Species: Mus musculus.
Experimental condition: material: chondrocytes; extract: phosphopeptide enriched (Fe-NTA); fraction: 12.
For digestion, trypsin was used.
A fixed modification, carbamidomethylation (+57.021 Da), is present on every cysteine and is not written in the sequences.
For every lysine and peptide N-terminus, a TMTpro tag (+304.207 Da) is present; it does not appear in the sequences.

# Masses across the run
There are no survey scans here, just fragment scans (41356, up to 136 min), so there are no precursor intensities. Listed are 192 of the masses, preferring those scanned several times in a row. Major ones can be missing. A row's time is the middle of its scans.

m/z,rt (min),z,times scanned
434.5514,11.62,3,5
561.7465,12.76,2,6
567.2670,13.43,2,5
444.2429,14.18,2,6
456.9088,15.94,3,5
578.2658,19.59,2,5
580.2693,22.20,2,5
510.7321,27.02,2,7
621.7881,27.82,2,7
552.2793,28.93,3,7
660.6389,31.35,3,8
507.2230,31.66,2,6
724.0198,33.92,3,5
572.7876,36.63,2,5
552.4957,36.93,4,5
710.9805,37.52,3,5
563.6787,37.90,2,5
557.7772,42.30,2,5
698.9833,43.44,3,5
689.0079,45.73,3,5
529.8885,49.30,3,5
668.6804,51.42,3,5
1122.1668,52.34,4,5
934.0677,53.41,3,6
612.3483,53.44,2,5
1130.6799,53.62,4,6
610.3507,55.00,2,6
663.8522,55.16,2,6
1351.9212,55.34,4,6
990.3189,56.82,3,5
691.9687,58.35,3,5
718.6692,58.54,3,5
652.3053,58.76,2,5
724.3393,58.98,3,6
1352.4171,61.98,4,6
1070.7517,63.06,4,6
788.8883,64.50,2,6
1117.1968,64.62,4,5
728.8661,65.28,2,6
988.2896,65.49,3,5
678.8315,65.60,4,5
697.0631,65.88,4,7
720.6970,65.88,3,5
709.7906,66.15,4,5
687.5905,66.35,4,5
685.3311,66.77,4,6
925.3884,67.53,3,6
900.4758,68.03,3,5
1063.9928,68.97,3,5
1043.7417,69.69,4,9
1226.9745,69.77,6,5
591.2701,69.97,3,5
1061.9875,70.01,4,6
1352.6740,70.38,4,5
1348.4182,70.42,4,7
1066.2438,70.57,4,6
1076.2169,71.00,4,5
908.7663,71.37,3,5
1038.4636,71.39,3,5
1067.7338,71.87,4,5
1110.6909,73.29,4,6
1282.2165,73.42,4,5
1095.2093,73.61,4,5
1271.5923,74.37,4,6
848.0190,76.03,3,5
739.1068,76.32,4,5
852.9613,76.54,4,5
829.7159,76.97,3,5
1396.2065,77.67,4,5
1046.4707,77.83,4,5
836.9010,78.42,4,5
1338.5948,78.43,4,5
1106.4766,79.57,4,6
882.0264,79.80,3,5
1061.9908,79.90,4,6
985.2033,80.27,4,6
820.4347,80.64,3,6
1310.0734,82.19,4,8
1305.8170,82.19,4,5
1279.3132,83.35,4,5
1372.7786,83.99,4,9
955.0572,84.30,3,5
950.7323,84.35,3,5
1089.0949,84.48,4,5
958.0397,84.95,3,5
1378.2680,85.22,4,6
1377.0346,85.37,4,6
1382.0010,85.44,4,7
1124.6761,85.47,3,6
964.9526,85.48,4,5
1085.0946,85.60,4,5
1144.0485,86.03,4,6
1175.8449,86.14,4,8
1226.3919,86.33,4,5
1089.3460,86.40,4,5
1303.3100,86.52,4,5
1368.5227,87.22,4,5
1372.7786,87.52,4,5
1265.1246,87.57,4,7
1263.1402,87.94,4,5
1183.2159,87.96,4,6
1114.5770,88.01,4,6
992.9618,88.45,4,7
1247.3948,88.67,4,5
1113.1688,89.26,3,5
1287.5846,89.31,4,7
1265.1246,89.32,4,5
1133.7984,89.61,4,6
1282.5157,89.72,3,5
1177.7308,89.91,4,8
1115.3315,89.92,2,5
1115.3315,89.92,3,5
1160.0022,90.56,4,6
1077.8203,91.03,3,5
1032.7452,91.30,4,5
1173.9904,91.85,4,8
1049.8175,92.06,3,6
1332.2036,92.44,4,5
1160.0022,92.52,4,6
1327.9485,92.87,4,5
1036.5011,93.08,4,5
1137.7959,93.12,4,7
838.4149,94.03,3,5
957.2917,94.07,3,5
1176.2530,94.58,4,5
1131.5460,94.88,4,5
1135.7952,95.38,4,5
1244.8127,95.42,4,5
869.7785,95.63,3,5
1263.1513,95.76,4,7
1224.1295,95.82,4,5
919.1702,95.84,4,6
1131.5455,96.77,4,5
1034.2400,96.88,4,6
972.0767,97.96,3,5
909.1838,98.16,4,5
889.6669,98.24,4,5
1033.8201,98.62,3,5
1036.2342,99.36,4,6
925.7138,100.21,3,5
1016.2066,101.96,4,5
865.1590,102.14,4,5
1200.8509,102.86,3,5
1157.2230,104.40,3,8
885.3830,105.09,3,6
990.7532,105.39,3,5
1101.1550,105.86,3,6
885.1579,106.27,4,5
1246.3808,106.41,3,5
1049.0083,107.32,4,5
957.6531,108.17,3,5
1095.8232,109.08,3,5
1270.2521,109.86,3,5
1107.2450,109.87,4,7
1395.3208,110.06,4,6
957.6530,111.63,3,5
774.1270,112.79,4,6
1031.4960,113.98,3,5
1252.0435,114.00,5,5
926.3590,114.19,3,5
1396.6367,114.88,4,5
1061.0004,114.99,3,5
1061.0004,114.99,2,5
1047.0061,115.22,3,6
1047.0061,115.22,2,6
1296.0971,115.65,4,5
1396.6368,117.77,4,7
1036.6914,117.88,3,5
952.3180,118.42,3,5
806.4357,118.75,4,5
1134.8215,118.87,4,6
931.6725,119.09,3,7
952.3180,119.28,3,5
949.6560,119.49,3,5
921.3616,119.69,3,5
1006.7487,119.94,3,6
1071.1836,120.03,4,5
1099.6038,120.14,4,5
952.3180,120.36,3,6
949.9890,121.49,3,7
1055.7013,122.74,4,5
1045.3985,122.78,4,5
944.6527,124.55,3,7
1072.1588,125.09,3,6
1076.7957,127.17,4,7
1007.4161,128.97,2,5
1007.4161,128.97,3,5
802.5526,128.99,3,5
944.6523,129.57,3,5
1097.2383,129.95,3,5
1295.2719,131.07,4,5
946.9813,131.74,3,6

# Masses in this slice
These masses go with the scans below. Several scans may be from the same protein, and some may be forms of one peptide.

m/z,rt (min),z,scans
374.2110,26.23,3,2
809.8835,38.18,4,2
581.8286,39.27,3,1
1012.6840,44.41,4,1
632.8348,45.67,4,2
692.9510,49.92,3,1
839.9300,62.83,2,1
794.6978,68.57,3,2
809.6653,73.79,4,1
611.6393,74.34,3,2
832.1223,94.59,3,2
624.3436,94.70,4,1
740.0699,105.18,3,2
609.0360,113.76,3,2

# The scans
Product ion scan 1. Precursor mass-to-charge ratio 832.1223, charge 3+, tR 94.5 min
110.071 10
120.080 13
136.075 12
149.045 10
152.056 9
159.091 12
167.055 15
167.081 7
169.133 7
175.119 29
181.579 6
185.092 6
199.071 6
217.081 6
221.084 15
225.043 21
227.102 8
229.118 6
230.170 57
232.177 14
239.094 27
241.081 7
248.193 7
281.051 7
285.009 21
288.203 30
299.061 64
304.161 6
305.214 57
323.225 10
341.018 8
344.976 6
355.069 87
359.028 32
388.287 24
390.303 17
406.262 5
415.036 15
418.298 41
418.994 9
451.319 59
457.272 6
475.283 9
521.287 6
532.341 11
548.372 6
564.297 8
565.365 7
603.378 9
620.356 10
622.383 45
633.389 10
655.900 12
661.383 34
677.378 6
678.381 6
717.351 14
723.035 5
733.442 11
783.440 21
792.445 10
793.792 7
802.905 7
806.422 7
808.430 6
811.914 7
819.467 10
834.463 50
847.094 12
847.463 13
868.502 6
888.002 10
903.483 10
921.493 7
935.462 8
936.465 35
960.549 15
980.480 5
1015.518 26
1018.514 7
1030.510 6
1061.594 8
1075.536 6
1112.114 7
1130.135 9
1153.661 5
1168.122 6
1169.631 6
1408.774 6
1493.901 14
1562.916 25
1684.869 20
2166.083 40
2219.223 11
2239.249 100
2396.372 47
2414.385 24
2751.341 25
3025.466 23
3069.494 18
Explained peaks: 451.319 -> y1+ +K | 565.365 -> y2+ +N | 622.383 -> y3+ +G | 834.463 -> y5+ +PD | 418.298 -> b1+ +I | 532.341 -> b2+ +N | 661.383 -> b3+ +E | 847.463 -> b4+ +W | 960.549 -> b5+ +L | 1061.594 -> b6+ +T | 1493.901 -> b7+ +K | 903.483 -> y6-H3PO4+ | 868.502 -> y10-H3PO4++ | 1562.916 -> b8-H3PO4+ | 888.002 -> b10-H3PO4++ | 390.303 -> a1+ | 633.389 -> a3+ | 819.467 -> a4+ | 159.091 -> immonium W | 305.214 -> intact tag
Assignment: INEWLTKS[Phospho]PDGNK
Confidence in the match: 98%

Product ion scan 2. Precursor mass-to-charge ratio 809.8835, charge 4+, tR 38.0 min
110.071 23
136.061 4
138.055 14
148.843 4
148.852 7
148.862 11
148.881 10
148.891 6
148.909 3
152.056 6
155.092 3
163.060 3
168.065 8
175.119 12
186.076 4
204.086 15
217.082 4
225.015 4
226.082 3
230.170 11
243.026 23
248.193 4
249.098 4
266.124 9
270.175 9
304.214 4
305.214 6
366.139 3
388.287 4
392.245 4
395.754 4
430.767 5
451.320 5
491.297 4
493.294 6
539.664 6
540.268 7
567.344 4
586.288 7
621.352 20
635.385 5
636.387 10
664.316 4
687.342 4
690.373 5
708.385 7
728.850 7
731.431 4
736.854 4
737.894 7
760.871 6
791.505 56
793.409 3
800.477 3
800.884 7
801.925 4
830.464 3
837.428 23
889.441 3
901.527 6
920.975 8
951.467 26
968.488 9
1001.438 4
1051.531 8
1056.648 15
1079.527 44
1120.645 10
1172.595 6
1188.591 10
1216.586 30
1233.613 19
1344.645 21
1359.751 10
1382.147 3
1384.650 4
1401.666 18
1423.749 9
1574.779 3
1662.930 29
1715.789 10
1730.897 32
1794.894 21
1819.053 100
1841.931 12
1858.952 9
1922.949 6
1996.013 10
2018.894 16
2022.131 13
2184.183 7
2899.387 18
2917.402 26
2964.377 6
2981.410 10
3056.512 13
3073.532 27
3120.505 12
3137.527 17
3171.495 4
Explained peaks: 175.119 -> y1+ +R | 304.214 -> y2++ +K | 791.505 -> y4+ +PS | 392.245 -> b1+ +S | 493.294 -> b2+ +T | 621.352 -> b3+ +Q | 708.385 -> b4+ +S | 837.428 -> b5+ +E | 951.467 -> b6+ +N | 1079.527 -> b7+ +Q | 1216.586 -> b8+ +H | 1344.645 -> b9+ +Q | 1401.666 -> b10+ +G | 736.854 -> b11++ +A | 800.884 -> b12++ +Q | 1715.789 -> b13+ +D | 2018.894 -> b16+ +TSD | 430.767 -> y5-H3PO4++ | 1120.645 -> y7-H3PO4+ | 1423.749 -> y10-H3PO4+ | 1794.894 -> y14-H3PO4+ | 1922.949 -> y15-H3PO4+ | 690.373 -> b4-H2O+ | 664.316 -> b9-NH3++ | 1384.650 -> b10-NH3+ | 1001.438 -> b16-NH3++ | 1051.531 -> a7+ | 1188.591 -> a8+ | 110.071 -> immonium H | 305.214 -> intact tag
Assignment: STQSENQHQGAQDTSDLM[Oxidation]S[Phospho]PSKR
Confidence in the match: 99%

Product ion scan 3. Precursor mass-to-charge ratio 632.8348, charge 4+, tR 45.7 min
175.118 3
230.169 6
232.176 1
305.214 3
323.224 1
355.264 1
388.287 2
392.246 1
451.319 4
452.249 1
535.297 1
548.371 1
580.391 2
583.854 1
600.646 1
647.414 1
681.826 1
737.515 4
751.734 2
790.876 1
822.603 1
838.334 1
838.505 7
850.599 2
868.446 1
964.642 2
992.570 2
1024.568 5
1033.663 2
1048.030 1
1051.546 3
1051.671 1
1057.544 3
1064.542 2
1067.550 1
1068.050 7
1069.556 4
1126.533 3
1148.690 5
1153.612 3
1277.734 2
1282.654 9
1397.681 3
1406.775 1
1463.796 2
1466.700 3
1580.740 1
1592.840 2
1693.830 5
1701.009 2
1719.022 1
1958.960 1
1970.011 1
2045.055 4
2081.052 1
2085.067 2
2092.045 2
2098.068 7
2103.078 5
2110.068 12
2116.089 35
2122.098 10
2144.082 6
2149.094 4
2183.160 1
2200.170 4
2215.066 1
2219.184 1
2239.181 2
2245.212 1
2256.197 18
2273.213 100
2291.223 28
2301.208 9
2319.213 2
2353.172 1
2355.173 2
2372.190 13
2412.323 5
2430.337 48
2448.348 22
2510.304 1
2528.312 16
Explained peaks: 175.118 -> y1+ +R | 838.505 -> y5+ | 1024.568 -> y7+ +GE | 1153.612 -> y8+ +E | 1282.654 -> y9+ +E | 1397.681 -> y10+ +D | 737.515 -> b1+ +K | 850.599 -> b2+ +L | 964.642 -> b3+ +N | 647.414 -> y3-NH3+ | 1466.700 -> y11-H3PO4+ | 1580.740 -> y12-H3PO4+ | 790.876 -> y12-H3PO4++ | 1693.830 -> y13-H3PO4+ | 1033.663 -> b4-H3PO4+ | 1148.690 -> b5-H3PO4+ | 1277.734 -> b6-H3PO4+ | 1406.775 -> b7-H3PO4+ | 1463.796 -> b8-H3PO4+ | 1592.840 -> b9-H3PO4+ | 822.603 -> a2+ | 2528.312 -> parent+ | 305.214 -> intact tag
Assignment: KLNS[Phospho]DEEGESSGKR
Confidence in the match: 99%

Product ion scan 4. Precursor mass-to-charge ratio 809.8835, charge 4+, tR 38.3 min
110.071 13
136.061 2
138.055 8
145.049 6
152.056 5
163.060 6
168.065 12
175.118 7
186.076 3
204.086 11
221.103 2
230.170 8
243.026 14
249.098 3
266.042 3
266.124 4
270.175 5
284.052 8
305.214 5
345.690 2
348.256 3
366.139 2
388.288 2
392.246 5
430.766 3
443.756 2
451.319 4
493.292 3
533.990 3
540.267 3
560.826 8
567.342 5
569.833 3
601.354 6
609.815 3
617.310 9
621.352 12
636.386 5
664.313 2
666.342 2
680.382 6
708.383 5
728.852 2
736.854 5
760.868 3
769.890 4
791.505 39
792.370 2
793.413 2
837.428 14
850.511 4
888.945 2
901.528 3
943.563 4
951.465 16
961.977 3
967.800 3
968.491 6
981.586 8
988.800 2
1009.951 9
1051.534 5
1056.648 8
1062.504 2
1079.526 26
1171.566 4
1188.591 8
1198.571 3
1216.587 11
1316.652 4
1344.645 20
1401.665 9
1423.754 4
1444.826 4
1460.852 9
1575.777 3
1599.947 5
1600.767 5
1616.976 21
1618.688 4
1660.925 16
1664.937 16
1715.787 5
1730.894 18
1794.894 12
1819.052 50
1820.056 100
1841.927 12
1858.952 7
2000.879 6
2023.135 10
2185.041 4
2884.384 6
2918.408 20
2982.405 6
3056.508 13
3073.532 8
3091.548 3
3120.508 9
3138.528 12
Same precursor as scan 2 and at about the same time. Shared peaks include that scan's b7+, b8+, b9+, b10+, b11++, b13+, y1+ and y4+.
Explained peaks: 175.118 -> y1+ +R | 791.505 -> y4+ +PSK | 609.815 -> y7++ +LM[Oxidation]S[Phospho] | 392.246 -> b1+ +S | 493.292 -> b2+ +T | 621.352 -> b3+ +Q | 708.383 -> b4+ +S | 837.428 -> b5+ +E | 951.465 -> b6+ +N | 1079.526 -> b7+ +Q | 1216.587 -> b8+ +H | 1344.645 -> b9+ +Q | 1401.665 -> b10+ +G | 736.854 -> b11++ +A | 1600.767 -> b12+ +Q | 1715.787 -> b13+ +D | 1009.951 -> b16++ +TSD | 430.766 -> y5-H3PO4++ | 560.826 -> y7-H3PO4++ | 1423.754 -> y10-H3PO4+ | 769.890 -> y11-H3PO4++ | 1794.894 -> y14-H3PO4+ | 961.977 -> y15-H3PO4++ | 1062.504 -> b7-NH3+ | 1198.571 -> b8-H2O+ | 664.313 -> b9-NH3++ | 792.370 -> b12-NH3++ | 2000.879 -> b16-H2O+ | 1051.534 -> a7+ | 1188.591 -> a8+ | 1316.652 -> a9+ | 110.071 -> immonium H | 305.214 -> intact tag
Assignment: STQSENQHQGAQDTSDLM[Oxidation]S[Phospho]PSKR
Confidence in the match: 99%

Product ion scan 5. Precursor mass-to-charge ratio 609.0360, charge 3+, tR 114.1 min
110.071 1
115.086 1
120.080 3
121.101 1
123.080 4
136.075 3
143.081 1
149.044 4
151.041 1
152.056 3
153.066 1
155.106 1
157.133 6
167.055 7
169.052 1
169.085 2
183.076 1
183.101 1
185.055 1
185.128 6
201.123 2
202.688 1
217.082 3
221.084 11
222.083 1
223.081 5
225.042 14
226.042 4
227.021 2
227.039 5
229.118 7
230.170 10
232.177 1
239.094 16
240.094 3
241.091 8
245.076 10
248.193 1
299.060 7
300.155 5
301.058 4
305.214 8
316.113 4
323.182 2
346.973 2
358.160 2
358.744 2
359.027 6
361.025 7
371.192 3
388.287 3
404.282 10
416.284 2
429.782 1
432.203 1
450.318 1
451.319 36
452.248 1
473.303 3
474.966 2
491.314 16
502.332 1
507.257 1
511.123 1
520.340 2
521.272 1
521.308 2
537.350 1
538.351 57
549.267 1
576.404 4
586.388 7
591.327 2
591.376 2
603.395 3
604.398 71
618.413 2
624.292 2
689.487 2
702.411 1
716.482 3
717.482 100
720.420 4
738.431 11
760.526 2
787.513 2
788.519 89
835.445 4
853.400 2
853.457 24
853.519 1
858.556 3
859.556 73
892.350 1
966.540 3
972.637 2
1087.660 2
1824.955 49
Explained peaks: 451.319 -> y1+ +K | 538.351 -> y2+ +S | 738.431 -> y4+ +EA | 853.457 -> y5+ +D | 966.540 -> y6+ +I | 404.282 -> b1+ +V | 491.314 -> b2+ +S | 604.398 -> b3+ +I | 717.482 -> b4+ +L | 788.519 -> b5+ +A | 859.556 -> b6+ +A | 972.637 -> b7+ +I | 1087.660 -> b8+ +D | 520.340 -> y2-H2O+ | 591.376 -> y3-H2O+ | 720.420 -> y4-H2O+ | 835.445 -> y5-H2O+ | 702.411 -> y11-H2O++ | 473.303 -> b2-H2O+ | 586.388 -> b3-H2O+ | 576.404 -> a3+ | 689.487 -> a4+ | 760.526 -> a5+ | 115.086 -> AA-CO internal | 143.081 -> AA internal | 157.133 -> LA-CO internal | 185.128 -> LA internal | 201.123 -> SI internal | 217.082 -> DE-CO internal | 229.118 -> ID internal | 245.076 -> DE internal | 300.155 -> AID internal | 316.113 -> DEA internal | 358.160 -> IDE internal | 371.192 -> AAID internal | 305.214 -> intact tag
Assignment: VSILAAIDEASK
Confidence in the match: 99%

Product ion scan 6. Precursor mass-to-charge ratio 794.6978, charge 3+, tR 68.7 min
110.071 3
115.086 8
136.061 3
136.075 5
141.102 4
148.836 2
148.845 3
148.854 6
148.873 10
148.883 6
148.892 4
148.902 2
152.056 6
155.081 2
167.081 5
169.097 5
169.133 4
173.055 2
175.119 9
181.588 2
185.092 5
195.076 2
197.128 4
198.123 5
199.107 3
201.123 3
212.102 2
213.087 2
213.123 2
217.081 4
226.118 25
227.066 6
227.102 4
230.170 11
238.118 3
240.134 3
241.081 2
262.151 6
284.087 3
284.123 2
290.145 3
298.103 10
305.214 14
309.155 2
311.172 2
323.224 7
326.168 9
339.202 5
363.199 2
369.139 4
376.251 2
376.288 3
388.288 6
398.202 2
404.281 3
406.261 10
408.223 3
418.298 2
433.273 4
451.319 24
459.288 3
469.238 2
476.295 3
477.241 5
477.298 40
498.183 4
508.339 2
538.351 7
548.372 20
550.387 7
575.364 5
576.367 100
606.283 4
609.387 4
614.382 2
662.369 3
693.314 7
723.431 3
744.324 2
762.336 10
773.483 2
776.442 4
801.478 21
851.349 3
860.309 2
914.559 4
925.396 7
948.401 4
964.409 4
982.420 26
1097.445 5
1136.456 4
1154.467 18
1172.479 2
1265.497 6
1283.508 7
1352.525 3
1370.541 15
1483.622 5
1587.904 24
Explained peaks: 175.119 -> y1+ +R | 262.151 -> y2+ +S | 363.199 -> y3+ +T | 477.241 -> y4+ +N | 606.283 -> y5+ +E | 693.314 -> y6+ +S | 860.309 -> y7+ +S[Phospho] | 406.261 -> b1+ +T | 477.298 -> b2+ +A | 576.367 -> b3+ +V | 801.478 -> b5+ +PQ | 914.559 -> b6+ +L | 762.336 -> y7-H3PO4+ | 925.396 -> y8-H3PO4+ | 982.420 -> y9-H3PO4+ | 1097.445 -> y10-H3PO4+ | 1154.467 -> y11-H3PO4+ | 1283.508 -> y12-H3PO4+ | 1370.541 -> y13-H3PO4+ | 1483.622 -> y14-H3PO4+ | 459.288 -> b2-H2O+ | 548.372 -> a3+ | 773.483 -> a5+ | 169.133 -> VP-CO internal | 173.055 -> GD internal | 197.128 -> VP internal | 198.123 -> PQ-CO internal | 201.123 -> LS internal | 217.081 -> SE internal | 226.118 -> PQ internal | 339.202 -> PQL internal | 136.075 -> immonium Y | 305.214 -> intact tag
Assignment: TAVPQLSEGDGYS[Phospho]SENTSR
Confidence in the match: 95%

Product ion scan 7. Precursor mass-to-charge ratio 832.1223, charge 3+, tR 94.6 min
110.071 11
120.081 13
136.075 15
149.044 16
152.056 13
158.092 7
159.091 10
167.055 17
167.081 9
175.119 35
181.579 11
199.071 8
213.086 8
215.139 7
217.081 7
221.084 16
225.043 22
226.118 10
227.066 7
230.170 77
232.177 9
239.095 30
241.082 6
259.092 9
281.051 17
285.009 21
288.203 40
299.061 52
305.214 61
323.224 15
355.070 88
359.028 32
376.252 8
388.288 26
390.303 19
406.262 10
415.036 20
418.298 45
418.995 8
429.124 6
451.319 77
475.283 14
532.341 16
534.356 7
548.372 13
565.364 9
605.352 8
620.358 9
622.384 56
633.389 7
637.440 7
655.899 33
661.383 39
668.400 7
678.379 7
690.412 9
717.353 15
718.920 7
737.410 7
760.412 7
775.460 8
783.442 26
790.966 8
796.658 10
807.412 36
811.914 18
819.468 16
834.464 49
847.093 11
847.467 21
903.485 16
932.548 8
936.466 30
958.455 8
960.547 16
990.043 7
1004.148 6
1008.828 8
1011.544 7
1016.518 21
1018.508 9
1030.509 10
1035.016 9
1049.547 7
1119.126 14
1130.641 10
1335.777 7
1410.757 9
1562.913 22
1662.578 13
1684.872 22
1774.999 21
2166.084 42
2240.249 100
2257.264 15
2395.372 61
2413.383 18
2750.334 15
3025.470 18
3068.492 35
The same precursor as scan 1 and at about the same time. Recurring here: that scan's b2+, b3+, b4+, b5+, y1+, y2+, y3+ and y5+.
Explained peaks: 451.319 -> y1+ +K | 565.364 -> y2+ +N | 622.384 -> y3+ +G | 737.410 -> y4+ +D | 834.464 -> y5+ +P | 418.298 -> b1+ +I | 532.341 -> b2+ +N | 661.383 -> b3+ +E | 847.467 -> b4+ +W | 960.547 -> b5+ +L | 605.352 -> y3-NH3+ | 903.485 -> y6-H3PO4+ | 1335.777 -> y7-H3PO4+ | 668.400 -> y7-H3PO4++ | 718.920 -> y8-H3PO4++ | 775.460 -> y9-H3PO4++ | 990.043 -> y12-H3PO4++ | 1562.913 -> b8-H3PO4+ | 1774.999 -> b10-H3PO4+ | 390.303 -> a1+ | 633.389 -> a3+ | 819.468 -> a4+ | 932.548 -> a5+ | 159.091 -> immonium W | 305.214 -> intact tag
Assignment: INEWLTKS[Phospho]PDGNK
Confidence in the match: 99%

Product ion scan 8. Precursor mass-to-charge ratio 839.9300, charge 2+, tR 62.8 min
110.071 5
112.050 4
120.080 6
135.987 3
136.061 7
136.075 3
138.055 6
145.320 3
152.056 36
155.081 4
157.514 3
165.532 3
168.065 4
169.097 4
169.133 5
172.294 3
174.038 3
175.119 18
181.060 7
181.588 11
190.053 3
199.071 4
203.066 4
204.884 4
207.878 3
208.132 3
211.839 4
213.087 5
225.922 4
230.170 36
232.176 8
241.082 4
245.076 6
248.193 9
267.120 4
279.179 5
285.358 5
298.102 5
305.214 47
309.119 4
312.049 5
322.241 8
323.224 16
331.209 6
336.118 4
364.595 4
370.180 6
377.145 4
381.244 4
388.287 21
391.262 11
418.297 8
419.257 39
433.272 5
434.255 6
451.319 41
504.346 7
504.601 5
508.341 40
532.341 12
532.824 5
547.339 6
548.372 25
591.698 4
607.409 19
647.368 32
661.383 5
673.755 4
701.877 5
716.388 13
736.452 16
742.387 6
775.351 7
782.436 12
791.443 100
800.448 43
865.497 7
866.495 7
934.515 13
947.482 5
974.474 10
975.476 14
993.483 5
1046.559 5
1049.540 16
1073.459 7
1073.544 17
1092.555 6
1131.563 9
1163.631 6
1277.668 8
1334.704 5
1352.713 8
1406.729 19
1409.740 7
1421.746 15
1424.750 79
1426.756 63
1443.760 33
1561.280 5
Explained peaks: 451.319 -> y1+ +K | 508.341 -> y2+ +G | 607.409 -> y3+ +V | 736.452 -> y4+ +E | 865.497 -> y5+ +E | 419.257 -> b1+ +N | 532.341 -> b2+ +I | 647.368 -> b3+ +D | 934.515 -> y6-H3PO4+ | 1049.540 -> y7-H3PO4+ | 716.388 -> b4-H3PO4+ | 974.474 -> b6-H3PO4+ | 1073.544 -> b7-H3PO4+ | 391.262 -> a1+ | 504.346 -> a2+ | 305.214 -> intact tag | 866.495 -> y5+ 13C
Assignment: NIDS[Phospho]EEVGK
Confidence in the match: 99%

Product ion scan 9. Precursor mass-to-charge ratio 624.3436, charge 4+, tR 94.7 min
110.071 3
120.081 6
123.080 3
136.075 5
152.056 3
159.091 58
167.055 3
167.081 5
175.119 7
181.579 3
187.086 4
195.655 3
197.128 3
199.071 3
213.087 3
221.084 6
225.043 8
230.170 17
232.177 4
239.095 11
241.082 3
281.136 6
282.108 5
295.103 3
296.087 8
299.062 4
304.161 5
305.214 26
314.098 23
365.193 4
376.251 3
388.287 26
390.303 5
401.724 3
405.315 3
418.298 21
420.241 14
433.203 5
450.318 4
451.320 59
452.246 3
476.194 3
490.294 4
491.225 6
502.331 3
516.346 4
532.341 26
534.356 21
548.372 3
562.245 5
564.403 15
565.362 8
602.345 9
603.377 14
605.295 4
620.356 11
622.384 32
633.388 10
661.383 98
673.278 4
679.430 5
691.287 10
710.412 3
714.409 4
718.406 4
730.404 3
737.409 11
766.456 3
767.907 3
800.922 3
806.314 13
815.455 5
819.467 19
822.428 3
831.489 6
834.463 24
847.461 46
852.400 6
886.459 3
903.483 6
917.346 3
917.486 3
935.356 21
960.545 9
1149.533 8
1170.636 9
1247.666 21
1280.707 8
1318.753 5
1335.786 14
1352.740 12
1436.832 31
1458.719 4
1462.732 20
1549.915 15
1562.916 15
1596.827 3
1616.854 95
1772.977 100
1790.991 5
Same neutral mass as scan 1, at another charge and at about the same time. The peaks in common include scan 1's b2+, b3+, b4+, b5+, y1+, y2+, y3+ and y5+.
Explained peaks: 451.320 -> y1+ +K | 565.362 -> y2+ +N | 622.384 -> y3+ +G | 737.409 -> y4+ +D | 834.463 -> y5+ +P | 767.907 -> y8++ +TKS[Phospho] | 917.486 -> y10++ +WL | 418.298 -> b1+ +I | 532.341 -> b2+ +N | 661.383 -> b3+ +E | 847.461 -> b4+ +W | 960.545 -> b5+ +L | 903.483 -> y6-H3PO4+ | 452.246 -> y6-H3PO4++ | 1335.786 -> y7-H3PO4+ | 1436.832 -> y8-H3PO4+ | 1549.915 -> y9-H3PO4+ | 1562.916 -> b8-H3PO4+ | 390.303 -> a1+ | 633.388 -> a3+ | 819.467 -> a4+ | 213.087 -> PD internal | 516.346 -> TK-H2O internal | 534.356 -> TK internal | 159.091 -> immonium W | 305.214 -> intact tag
Assignment: INEWLTKS[Phospho]PDGNK
Confidence in the match: 99%

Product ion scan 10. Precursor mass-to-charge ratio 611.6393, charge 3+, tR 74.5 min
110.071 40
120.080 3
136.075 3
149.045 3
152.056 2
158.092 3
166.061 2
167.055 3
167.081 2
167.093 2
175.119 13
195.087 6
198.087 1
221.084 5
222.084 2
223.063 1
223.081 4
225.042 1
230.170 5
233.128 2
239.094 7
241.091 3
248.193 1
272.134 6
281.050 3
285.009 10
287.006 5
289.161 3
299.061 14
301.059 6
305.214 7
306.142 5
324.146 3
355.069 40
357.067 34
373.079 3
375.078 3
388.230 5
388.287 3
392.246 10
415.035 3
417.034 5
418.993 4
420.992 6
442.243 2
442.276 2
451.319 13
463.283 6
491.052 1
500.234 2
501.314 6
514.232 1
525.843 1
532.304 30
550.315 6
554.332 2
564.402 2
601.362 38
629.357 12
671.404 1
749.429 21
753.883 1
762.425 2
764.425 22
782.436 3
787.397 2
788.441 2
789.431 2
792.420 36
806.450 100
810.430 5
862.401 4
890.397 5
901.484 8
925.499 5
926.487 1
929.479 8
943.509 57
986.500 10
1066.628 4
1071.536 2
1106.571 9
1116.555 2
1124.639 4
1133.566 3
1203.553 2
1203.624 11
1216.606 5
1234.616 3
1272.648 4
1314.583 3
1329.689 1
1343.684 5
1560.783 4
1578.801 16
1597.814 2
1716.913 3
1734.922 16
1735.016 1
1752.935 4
Explained peaks: 175.119 -> y1+ +R | 289.161 -> y2+ +N | 388.230 -> y3+ +V | 501.314 -> y4+ +I | 749.429 -> y6+ +FT | 806.450 -> y7+ +G | 943.509 -> y8+ +H | 1106.571 -> y9+ +Y | 1203.624 -> y10+ +P | 392.246 -> b1+ +S | 463.283 -> b2+ +A | 890.397 -> b5+ +S[Phospho]PY | 514.232 -> b6++ +H | 158.092 -> y1-NH3+ | 272.134 -> y2-NH3+ | 788.441 -> y7-H2O+ | 789.431 -> y7-NH3+ | 925.499 -> y8-H2O+ | 926.487 -> y8-NH3+ | 1272.648 -> y11-H3PO4+ | 1343.684 -> y12-H3PO4+ | 532.304 -> b3-H3PO4+ | 629.357 -> b4-H3PO4+ | 792.420 -> b5-H3PO4+ | 929.479 -> b6-H3PO4+ | 986.500 -> b7-H3PO4+ | 1133.566 -> b8-H3PO4+ | 1234.616 -> b9-H3PO4+ | 1314.583 -> b9-H2O+ | 862.401 -> a5+ | 167.093 -> HG-CO internal | 195.087 -> HG internal | 306.142 -> GFT internal | 110.071 -> immonium H | 120.080 -> immonium F | 136.075 -> immonium Y | 305.214 -> intact tag
Assignment: SAS[Phospho]PYHGFTIVNR
Confidence in the match: 99%

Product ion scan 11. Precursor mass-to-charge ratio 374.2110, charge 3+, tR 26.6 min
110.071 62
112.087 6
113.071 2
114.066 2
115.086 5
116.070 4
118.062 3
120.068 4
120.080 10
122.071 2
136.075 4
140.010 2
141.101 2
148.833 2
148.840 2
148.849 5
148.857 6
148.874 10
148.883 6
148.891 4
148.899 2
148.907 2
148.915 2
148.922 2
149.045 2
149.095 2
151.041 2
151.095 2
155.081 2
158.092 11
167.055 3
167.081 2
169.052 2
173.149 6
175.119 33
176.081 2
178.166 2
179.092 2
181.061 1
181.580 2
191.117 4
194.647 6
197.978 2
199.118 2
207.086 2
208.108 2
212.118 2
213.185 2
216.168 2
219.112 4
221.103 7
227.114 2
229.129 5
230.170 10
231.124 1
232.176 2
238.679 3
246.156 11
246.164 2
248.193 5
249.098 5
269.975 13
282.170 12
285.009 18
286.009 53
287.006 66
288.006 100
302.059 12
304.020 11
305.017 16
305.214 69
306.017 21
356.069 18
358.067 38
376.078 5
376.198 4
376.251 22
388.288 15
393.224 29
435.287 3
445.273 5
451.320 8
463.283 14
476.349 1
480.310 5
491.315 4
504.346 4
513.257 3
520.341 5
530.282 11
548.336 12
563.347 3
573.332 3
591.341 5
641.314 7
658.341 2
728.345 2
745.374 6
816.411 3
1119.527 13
Explained peaks: 175.119 -> y1+ +R | 246.156 -> y2+ +A | 393.224 -> y3+ +F | 530.282 -> y4+ +H | 658.341 -> y5+ +Q | 745.374 -> y6+ +S | 376.251 -> b1+ +A | 463.283 -> b2+ +S | 591.341 -> b3+ +Q | 158.092 -> y1-NH3+ | 229.129 -> y2-NH3+ | 376.198 -> y3-NH3+ | 513.257 -> y4-NH3+ | 641.314 -> y5-NH3+ | 728.345 -> y6-NH3+ | 445.273 -> b2-H2O+ | 573.332 -> b3-H2O+ | 435.287 -> a2+ | 563.347 -> a3+ | 110.071 -> immonium H | 112.087 -> immonium R-NH3 | 120.080 -> immonium F | 305.214 -> intact tag
Assignment: ASQHFAR
Confidence in the match: 99%

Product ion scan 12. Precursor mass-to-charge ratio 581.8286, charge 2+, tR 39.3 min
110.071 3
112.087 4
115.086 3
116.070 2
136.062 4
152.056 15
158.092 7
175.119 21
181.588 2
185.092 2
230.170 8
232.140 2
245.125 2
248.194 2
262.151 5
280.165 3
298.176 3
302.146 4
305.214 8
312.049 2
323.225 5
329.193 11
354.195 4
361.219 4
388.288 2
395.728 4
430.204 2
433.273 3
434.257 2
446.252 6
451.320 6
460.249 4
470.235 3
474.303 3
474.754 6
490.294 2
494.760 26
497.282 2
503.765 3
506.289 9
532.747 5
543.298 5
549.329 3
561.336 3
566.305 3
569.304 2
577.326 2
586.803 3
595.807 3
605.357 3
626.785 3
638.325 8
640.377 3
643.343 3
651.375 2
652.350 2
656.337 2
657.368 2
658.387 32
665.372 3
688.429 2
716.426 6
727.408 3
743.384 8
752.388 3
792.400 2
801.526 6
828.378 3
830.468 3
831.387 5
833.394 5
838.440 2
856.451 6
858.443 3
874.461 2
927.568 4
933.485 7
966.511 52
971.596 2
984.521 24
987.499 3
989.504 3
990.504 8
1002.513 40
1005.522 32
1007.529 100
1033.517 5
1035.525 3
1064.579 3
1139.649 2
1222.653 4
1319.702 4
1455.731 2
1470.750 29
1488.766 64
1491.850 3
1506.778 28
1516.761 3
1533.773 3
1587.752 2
Explained peaks: 175.119 -> y1+ +R | 232.140 -> y2+ +G | 657.368 -> y6+ | 506.289 -> b3+ +GGS | 716.426 -> b5+ +PL | 830.468 -> b6+ +N | 158.092 -> y1-NH3+ | 430.204 -> y4-NH3+ | 688.429 -> a5+ | 112.087 -> immonium R-NH3 | 305.214 -> intact tag
Assignment: GGSPLNTGR
Confidence in the match: 90%

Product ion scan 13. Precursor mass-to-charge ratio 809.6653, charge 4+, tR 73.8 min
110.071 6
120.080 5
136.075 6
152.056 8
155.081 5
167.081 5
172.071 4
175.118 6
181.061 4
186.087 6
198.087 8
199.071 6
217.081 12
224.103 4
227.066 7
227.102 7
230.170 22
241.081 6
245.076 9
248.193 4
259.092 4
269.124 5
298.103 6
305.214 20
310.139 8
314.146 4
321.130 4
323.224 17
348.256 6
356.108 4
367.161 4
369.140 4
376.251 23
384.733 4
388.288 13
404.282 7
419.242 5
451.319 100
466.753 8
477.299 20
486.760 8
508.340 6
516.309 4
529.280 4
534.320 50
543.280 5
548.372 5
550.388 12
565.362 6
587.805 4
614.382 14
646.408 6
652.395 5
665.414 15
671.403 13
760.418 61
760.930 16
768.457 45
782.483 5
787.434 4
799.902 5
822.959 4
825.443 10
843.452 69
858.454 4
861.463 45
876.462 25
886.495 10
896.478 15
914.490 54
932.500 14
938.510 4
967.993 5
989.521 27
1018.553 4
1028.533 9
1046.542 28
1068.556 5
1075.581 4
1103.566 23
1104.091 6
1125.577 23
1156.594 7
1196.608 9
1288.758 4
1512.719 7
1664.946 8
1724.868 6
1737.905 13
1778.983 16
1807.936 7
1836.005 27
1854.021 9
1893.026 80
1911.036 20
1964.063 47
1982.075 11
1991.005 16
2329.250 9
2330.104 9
Explained peaks: 451.319 -> y1+ +K | 614.382 -> y2+ +Y | 671.403 -> y3+ +G | 768.457 -> y4+ +P | 384.733 -> y4++ | 1991.005 -> y16+ | 376.251 -> b1+ +A | 477.299 -> b2+ +T | 534.320 -> b3+ +G | 760.418 -> b5+ +PE | 861.463 -> b6+ +T | 932.500 -> b7+ +A | 989.521 -> b8+ +G | 1046.542 -> b9+ +G | 1103.566 -> b10+ +G | 419.242 -> y5-H3PO4++ | 1288.758 -> y9-H3PO4+ | 1664.946 -> y12-H3PO4+ | 1778.983 -> y14-H3PO4+ | 1836.005 -> y15-H3PO4+ | 1893.026 -> y16-H3PO4+ | 1964.063 -> y17-H3PO4+ | 516.309 -> b3-H2O+ | 843.452 -> b6-H2O+ | 914.490 -> b7-H2O+ | 1028.533 -> b9-H2O+ | 1156.594 -> b11-H2O+ | 348.256 -> a1+ | 1018.553 -> a9+ | 155.081 -> GP internal | 172.071 -> GGG internal | 186.087 -> AGG internal | 227.102 -> PE internal | 136.075 -> immonium Y | 305.214 -> intact tag
Assignment: ATGPETAGGGAAGGGGGYRPIIQS[Phospho]PGYK
Confidence in the match: 99%

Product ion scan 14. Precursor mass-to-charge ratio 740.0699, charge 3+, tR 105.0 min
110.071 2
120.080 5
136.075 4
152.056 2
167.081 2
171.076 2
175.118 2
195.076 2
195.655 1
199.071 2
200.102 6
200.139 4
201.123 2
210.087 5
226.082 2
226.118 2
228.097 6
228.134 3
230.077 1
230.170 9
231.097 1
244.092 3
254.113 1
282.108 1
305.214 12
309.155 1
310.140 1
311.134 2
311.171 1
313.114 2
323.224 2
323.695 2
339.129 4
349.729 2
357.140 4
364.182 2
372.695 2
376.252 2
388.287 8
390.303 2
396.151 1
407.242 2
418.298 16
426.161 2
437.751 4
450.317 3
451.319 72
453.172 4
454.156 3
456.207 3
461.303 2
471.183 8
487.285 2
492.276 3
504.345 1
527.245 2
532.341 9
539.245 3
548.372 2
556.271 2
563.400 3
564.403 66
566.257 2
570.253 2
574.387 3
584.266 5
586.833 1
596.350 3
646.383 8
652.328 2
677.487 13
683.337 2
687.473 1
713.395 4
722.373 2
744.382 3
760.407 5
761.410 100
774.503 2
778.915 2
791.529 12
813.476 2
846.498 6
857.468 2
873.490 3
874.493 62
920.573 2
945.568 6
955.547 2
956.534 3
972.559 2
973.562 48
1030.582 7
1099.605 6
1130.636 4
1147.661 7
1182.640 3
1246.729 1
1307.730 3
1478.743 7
Explained peaks: 451.319 -> y1+ +K | 564.403 -> y2+ +L | 677.487 -> y3+ +L | 791.529 -> y4+ +N | 920.573 -> y5+ +E | 418.298 -> b1+ +L | 532.341 -> b2+ +N | 646.383 -> b3+ +N | 761.410 -> b4+ +D | 874.493 -> b5+ +L | 973.562 -> b6+ +V | 1030.582 -> b7+ +G | 774.503 -> y4-NH3+ | 1147.661 -> y8-H3PO4+ | 1246.729 -> y9-H3PO4+ | 744.382 -> b4-NH3+ | 857.468 -> b5-NH3+ | 955.547 -> b6-H2O+ | 956.534 -> b6-NH3+ | 1099.605 -> b8-H3PO4+ | 390.303 -> a1+ | 504.345 -> a2+ | 846.498 -> a5+ | 945.568 -> a6+ | 200.139 -> NL-CO internal | 226.082 -> EN-H2O internal | 228.134 -> NL internal | 230.077 -> ND internal | 231.097 -> TE internal | 244.092 -> EN internal | 305.214 -> intact tag
Assignment: LNNDLVGS[Phospho]TENLLK
Confidence in the match: 80%
Runners-up: LNNDLVGST[Phospho]ENLLK (prob. 15%)

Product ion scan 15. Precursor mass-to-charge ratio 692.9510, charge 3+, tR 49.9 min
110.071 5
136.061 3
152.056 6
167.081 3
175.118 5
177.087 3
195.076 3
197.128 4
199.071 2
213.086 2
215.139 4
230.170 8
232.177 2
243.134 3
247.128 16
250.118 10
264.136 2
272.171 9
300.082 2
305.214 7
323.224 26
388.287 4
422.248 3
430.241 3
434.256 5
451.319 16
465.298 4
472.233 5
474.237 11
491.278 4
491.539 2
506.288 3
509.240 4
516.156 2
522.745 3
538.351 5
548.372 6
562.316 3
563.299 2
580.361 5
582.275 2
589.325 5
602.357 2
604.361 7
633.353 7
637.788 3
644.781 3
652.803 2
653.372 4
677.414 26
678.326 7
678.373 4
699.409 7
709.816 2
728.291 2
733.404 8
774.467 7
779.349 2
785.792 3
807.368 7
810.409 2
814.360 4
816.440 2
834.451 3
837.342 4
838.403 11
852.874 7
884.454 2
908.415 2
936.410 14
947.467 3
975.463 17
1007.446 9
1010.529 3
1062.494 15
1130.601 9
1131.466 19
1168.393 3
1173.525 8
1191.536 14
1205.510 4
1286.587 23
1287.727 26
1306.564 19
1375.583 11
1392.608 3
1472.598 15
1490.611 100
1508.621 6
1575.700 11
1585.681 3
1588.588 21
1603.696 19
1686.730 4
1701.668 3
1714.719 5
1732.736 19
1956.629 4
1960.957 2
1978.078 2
Explained peaks: 247.128 -> y2+ +ID | 506.288 -> b2+ +NS | 678.373 -> b4+ +AT | 838.403 -> b5+ +C | 975.463 -> b6+ +H | 1062.494 -> b7+ +S | 1191.536 -> b8+ +E | 1306.564 -> b9+ +D | 1588.588 -> b11+ +S[Phospho]D | 1701.668 -> b12+ +L | 522.745 -> b7-H2O++ | 1173.525 -> b8-H2O+ | 644.781 -> b9-H2O++ | 1375.583 -> b10-H3PO4+ | 1490.611 -> b11-H3PO4+ | 785.792 -> b11-H2O++ | 1603.696 -> b12-H3PO4+ | 1732.736 -> b13-H3PO4+ | 810.409 -> a5+ | 947.467 -> a6+ | 110.071 -> immonium H | 305.214 -> intact tag
Assignment: NSATCHSEDS[Phospho]DLEID
Confidence in the match: 70%
Runners-up: NSATCHS[Phospho]EDSDLEID (prob. 25%)

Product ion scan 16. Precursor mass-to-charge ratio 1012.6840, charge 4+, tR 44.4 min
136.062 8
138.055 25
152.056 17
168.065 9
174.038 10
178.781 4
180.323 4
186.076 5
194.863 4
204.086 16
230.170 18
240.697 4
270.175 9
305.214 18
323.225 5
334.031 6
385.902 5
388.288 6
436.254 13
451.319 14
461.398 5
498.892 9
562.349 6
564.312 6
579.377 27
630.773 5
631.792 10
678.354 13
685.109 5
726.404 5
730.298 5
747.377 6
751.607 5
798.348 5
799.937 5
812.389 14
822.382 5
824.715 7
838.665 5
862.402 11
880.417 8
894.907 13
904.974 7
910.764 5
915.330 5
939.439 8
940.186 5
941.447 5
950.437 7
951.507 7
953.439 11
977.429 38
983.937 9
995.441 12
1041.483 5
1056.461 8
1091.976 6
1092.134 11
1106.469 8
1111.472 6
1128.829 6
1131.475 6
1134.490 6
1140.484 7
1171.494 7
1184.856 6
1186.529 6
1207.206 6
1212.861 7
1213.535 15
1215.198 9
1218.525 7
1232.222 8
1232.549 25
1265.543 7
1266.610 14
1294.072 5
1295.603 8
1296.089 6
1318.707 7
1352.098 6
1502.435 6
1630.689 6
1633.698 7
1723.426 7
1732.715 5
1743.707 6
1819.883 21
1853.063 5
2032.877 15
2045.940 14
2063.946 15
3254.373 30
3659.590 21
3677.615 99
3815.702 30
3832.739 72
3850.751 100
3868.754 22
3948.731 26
Explained peaks: 451.319 -> y1+ +K | 579.377 -> y2+ +Q | 951.507 -> y5+ +EQD | 1266.610 -> y8+ +GEE | 2032.877 -> y14+ | 436.254 -> b1+ +M | 564.312 -> b2+ +Q | 678.354 -> b3+ +N | 562.349 -> y2-NH3+ | 1819.883 -> y13-H3PO4+ | 2063.946 -> y15-H3PO4+ | 1295.603 -> y20-H3PO4++ | 747.377 -> b4-H3PO4+ | 862.402 -> b5-H3PO4+ | 977.429 -> b6-H3PO4+ | 1106.469 -> b7-H3PO4+ | 631.792 -> b8-H3PO4++ | 894.907 -> b13-H3PO4++ | 305.214 -> intact tag
Assignment: MQNS[Phospho]DDERPQVSDEDGRRS[Phospho]DGEEEQDQK
Confidence in the match: 85%
Runners-up: MQNS[Phospho]DDERPQVS[Phospho]DEDGRRSDGEEEQDQK (prob. 10%)

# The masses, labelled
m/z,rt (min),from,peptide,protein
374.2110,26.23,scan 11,ASQHFAR,Col6a3
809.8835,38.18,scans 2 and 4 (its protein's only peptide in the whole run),STQSENQHQGAQDTSDLM[Oxidation]S[Phospho]PSKR,Ints10 (rests on one peptide)
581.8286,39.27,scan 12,GGSPLNTGR,Col6a3
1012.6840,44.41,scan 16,MQNS[Phospho]DDERPQVSDEDGRRS[Phospho]DGEEEQDQK (site uncertain),Leo1
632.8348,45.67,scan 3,KLNS[Phospho]DEEGESSGKR,Leo1
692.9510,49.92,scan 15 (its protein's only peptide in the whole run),NSATCHSEDS[Phospho]DLEID (site uncertain),Pdcl (rests on one peptide)
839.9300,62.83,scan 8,NIDS[Phospho]EEVGK,Col6a3
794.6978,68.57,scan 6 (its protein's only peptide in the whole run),TAVPQLSEGDGYS[Phospho]SENTSR,Setd2 (rests on one peptide)
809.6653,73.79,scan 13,ATGPETAGGGAAGGGGGYRPIIQS[Phospho]PGYK,Prr12
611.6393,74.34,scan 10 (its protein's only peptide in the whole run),SAS[Phospho]PYHGFTIVNR,Dcp1a (rests on one peptide)
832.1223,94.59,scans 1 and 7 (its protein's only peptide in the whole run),INEWLTKS[Phospho]PDGNK,Cald1 (rests on one peptide)
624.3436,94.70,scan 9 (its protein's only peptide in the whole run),INEWLTKS[Phospho]PDGNK,Cald1 (rests on one peptide)
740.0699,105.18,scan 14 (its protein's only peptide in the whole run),LNNDLVGS[Phospho]TENLLK (site uncertain),Maco1 (rests on one peptide)
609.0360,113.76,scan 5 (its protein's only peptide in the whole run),VSILAAIDEASK,"APOA1 of Bos taurus, a contaminant (rests on one peptide)"

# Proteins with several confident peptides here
- Scans 3 and 16: 2 peptides of RNA polymerase-associated protein LEO1 (Leo1, Q5XJE5). These scans cover residues 244-271 and 628-641 of its 667 residues.
- Scans 8, 11 and 12: 3 peptides of Collagen alpha-3(VI) chain (Col6a3, E9PWQ3). These scans cover residues 1507-1515, 1777-1785 and 2654-2660 of its 3284 residues.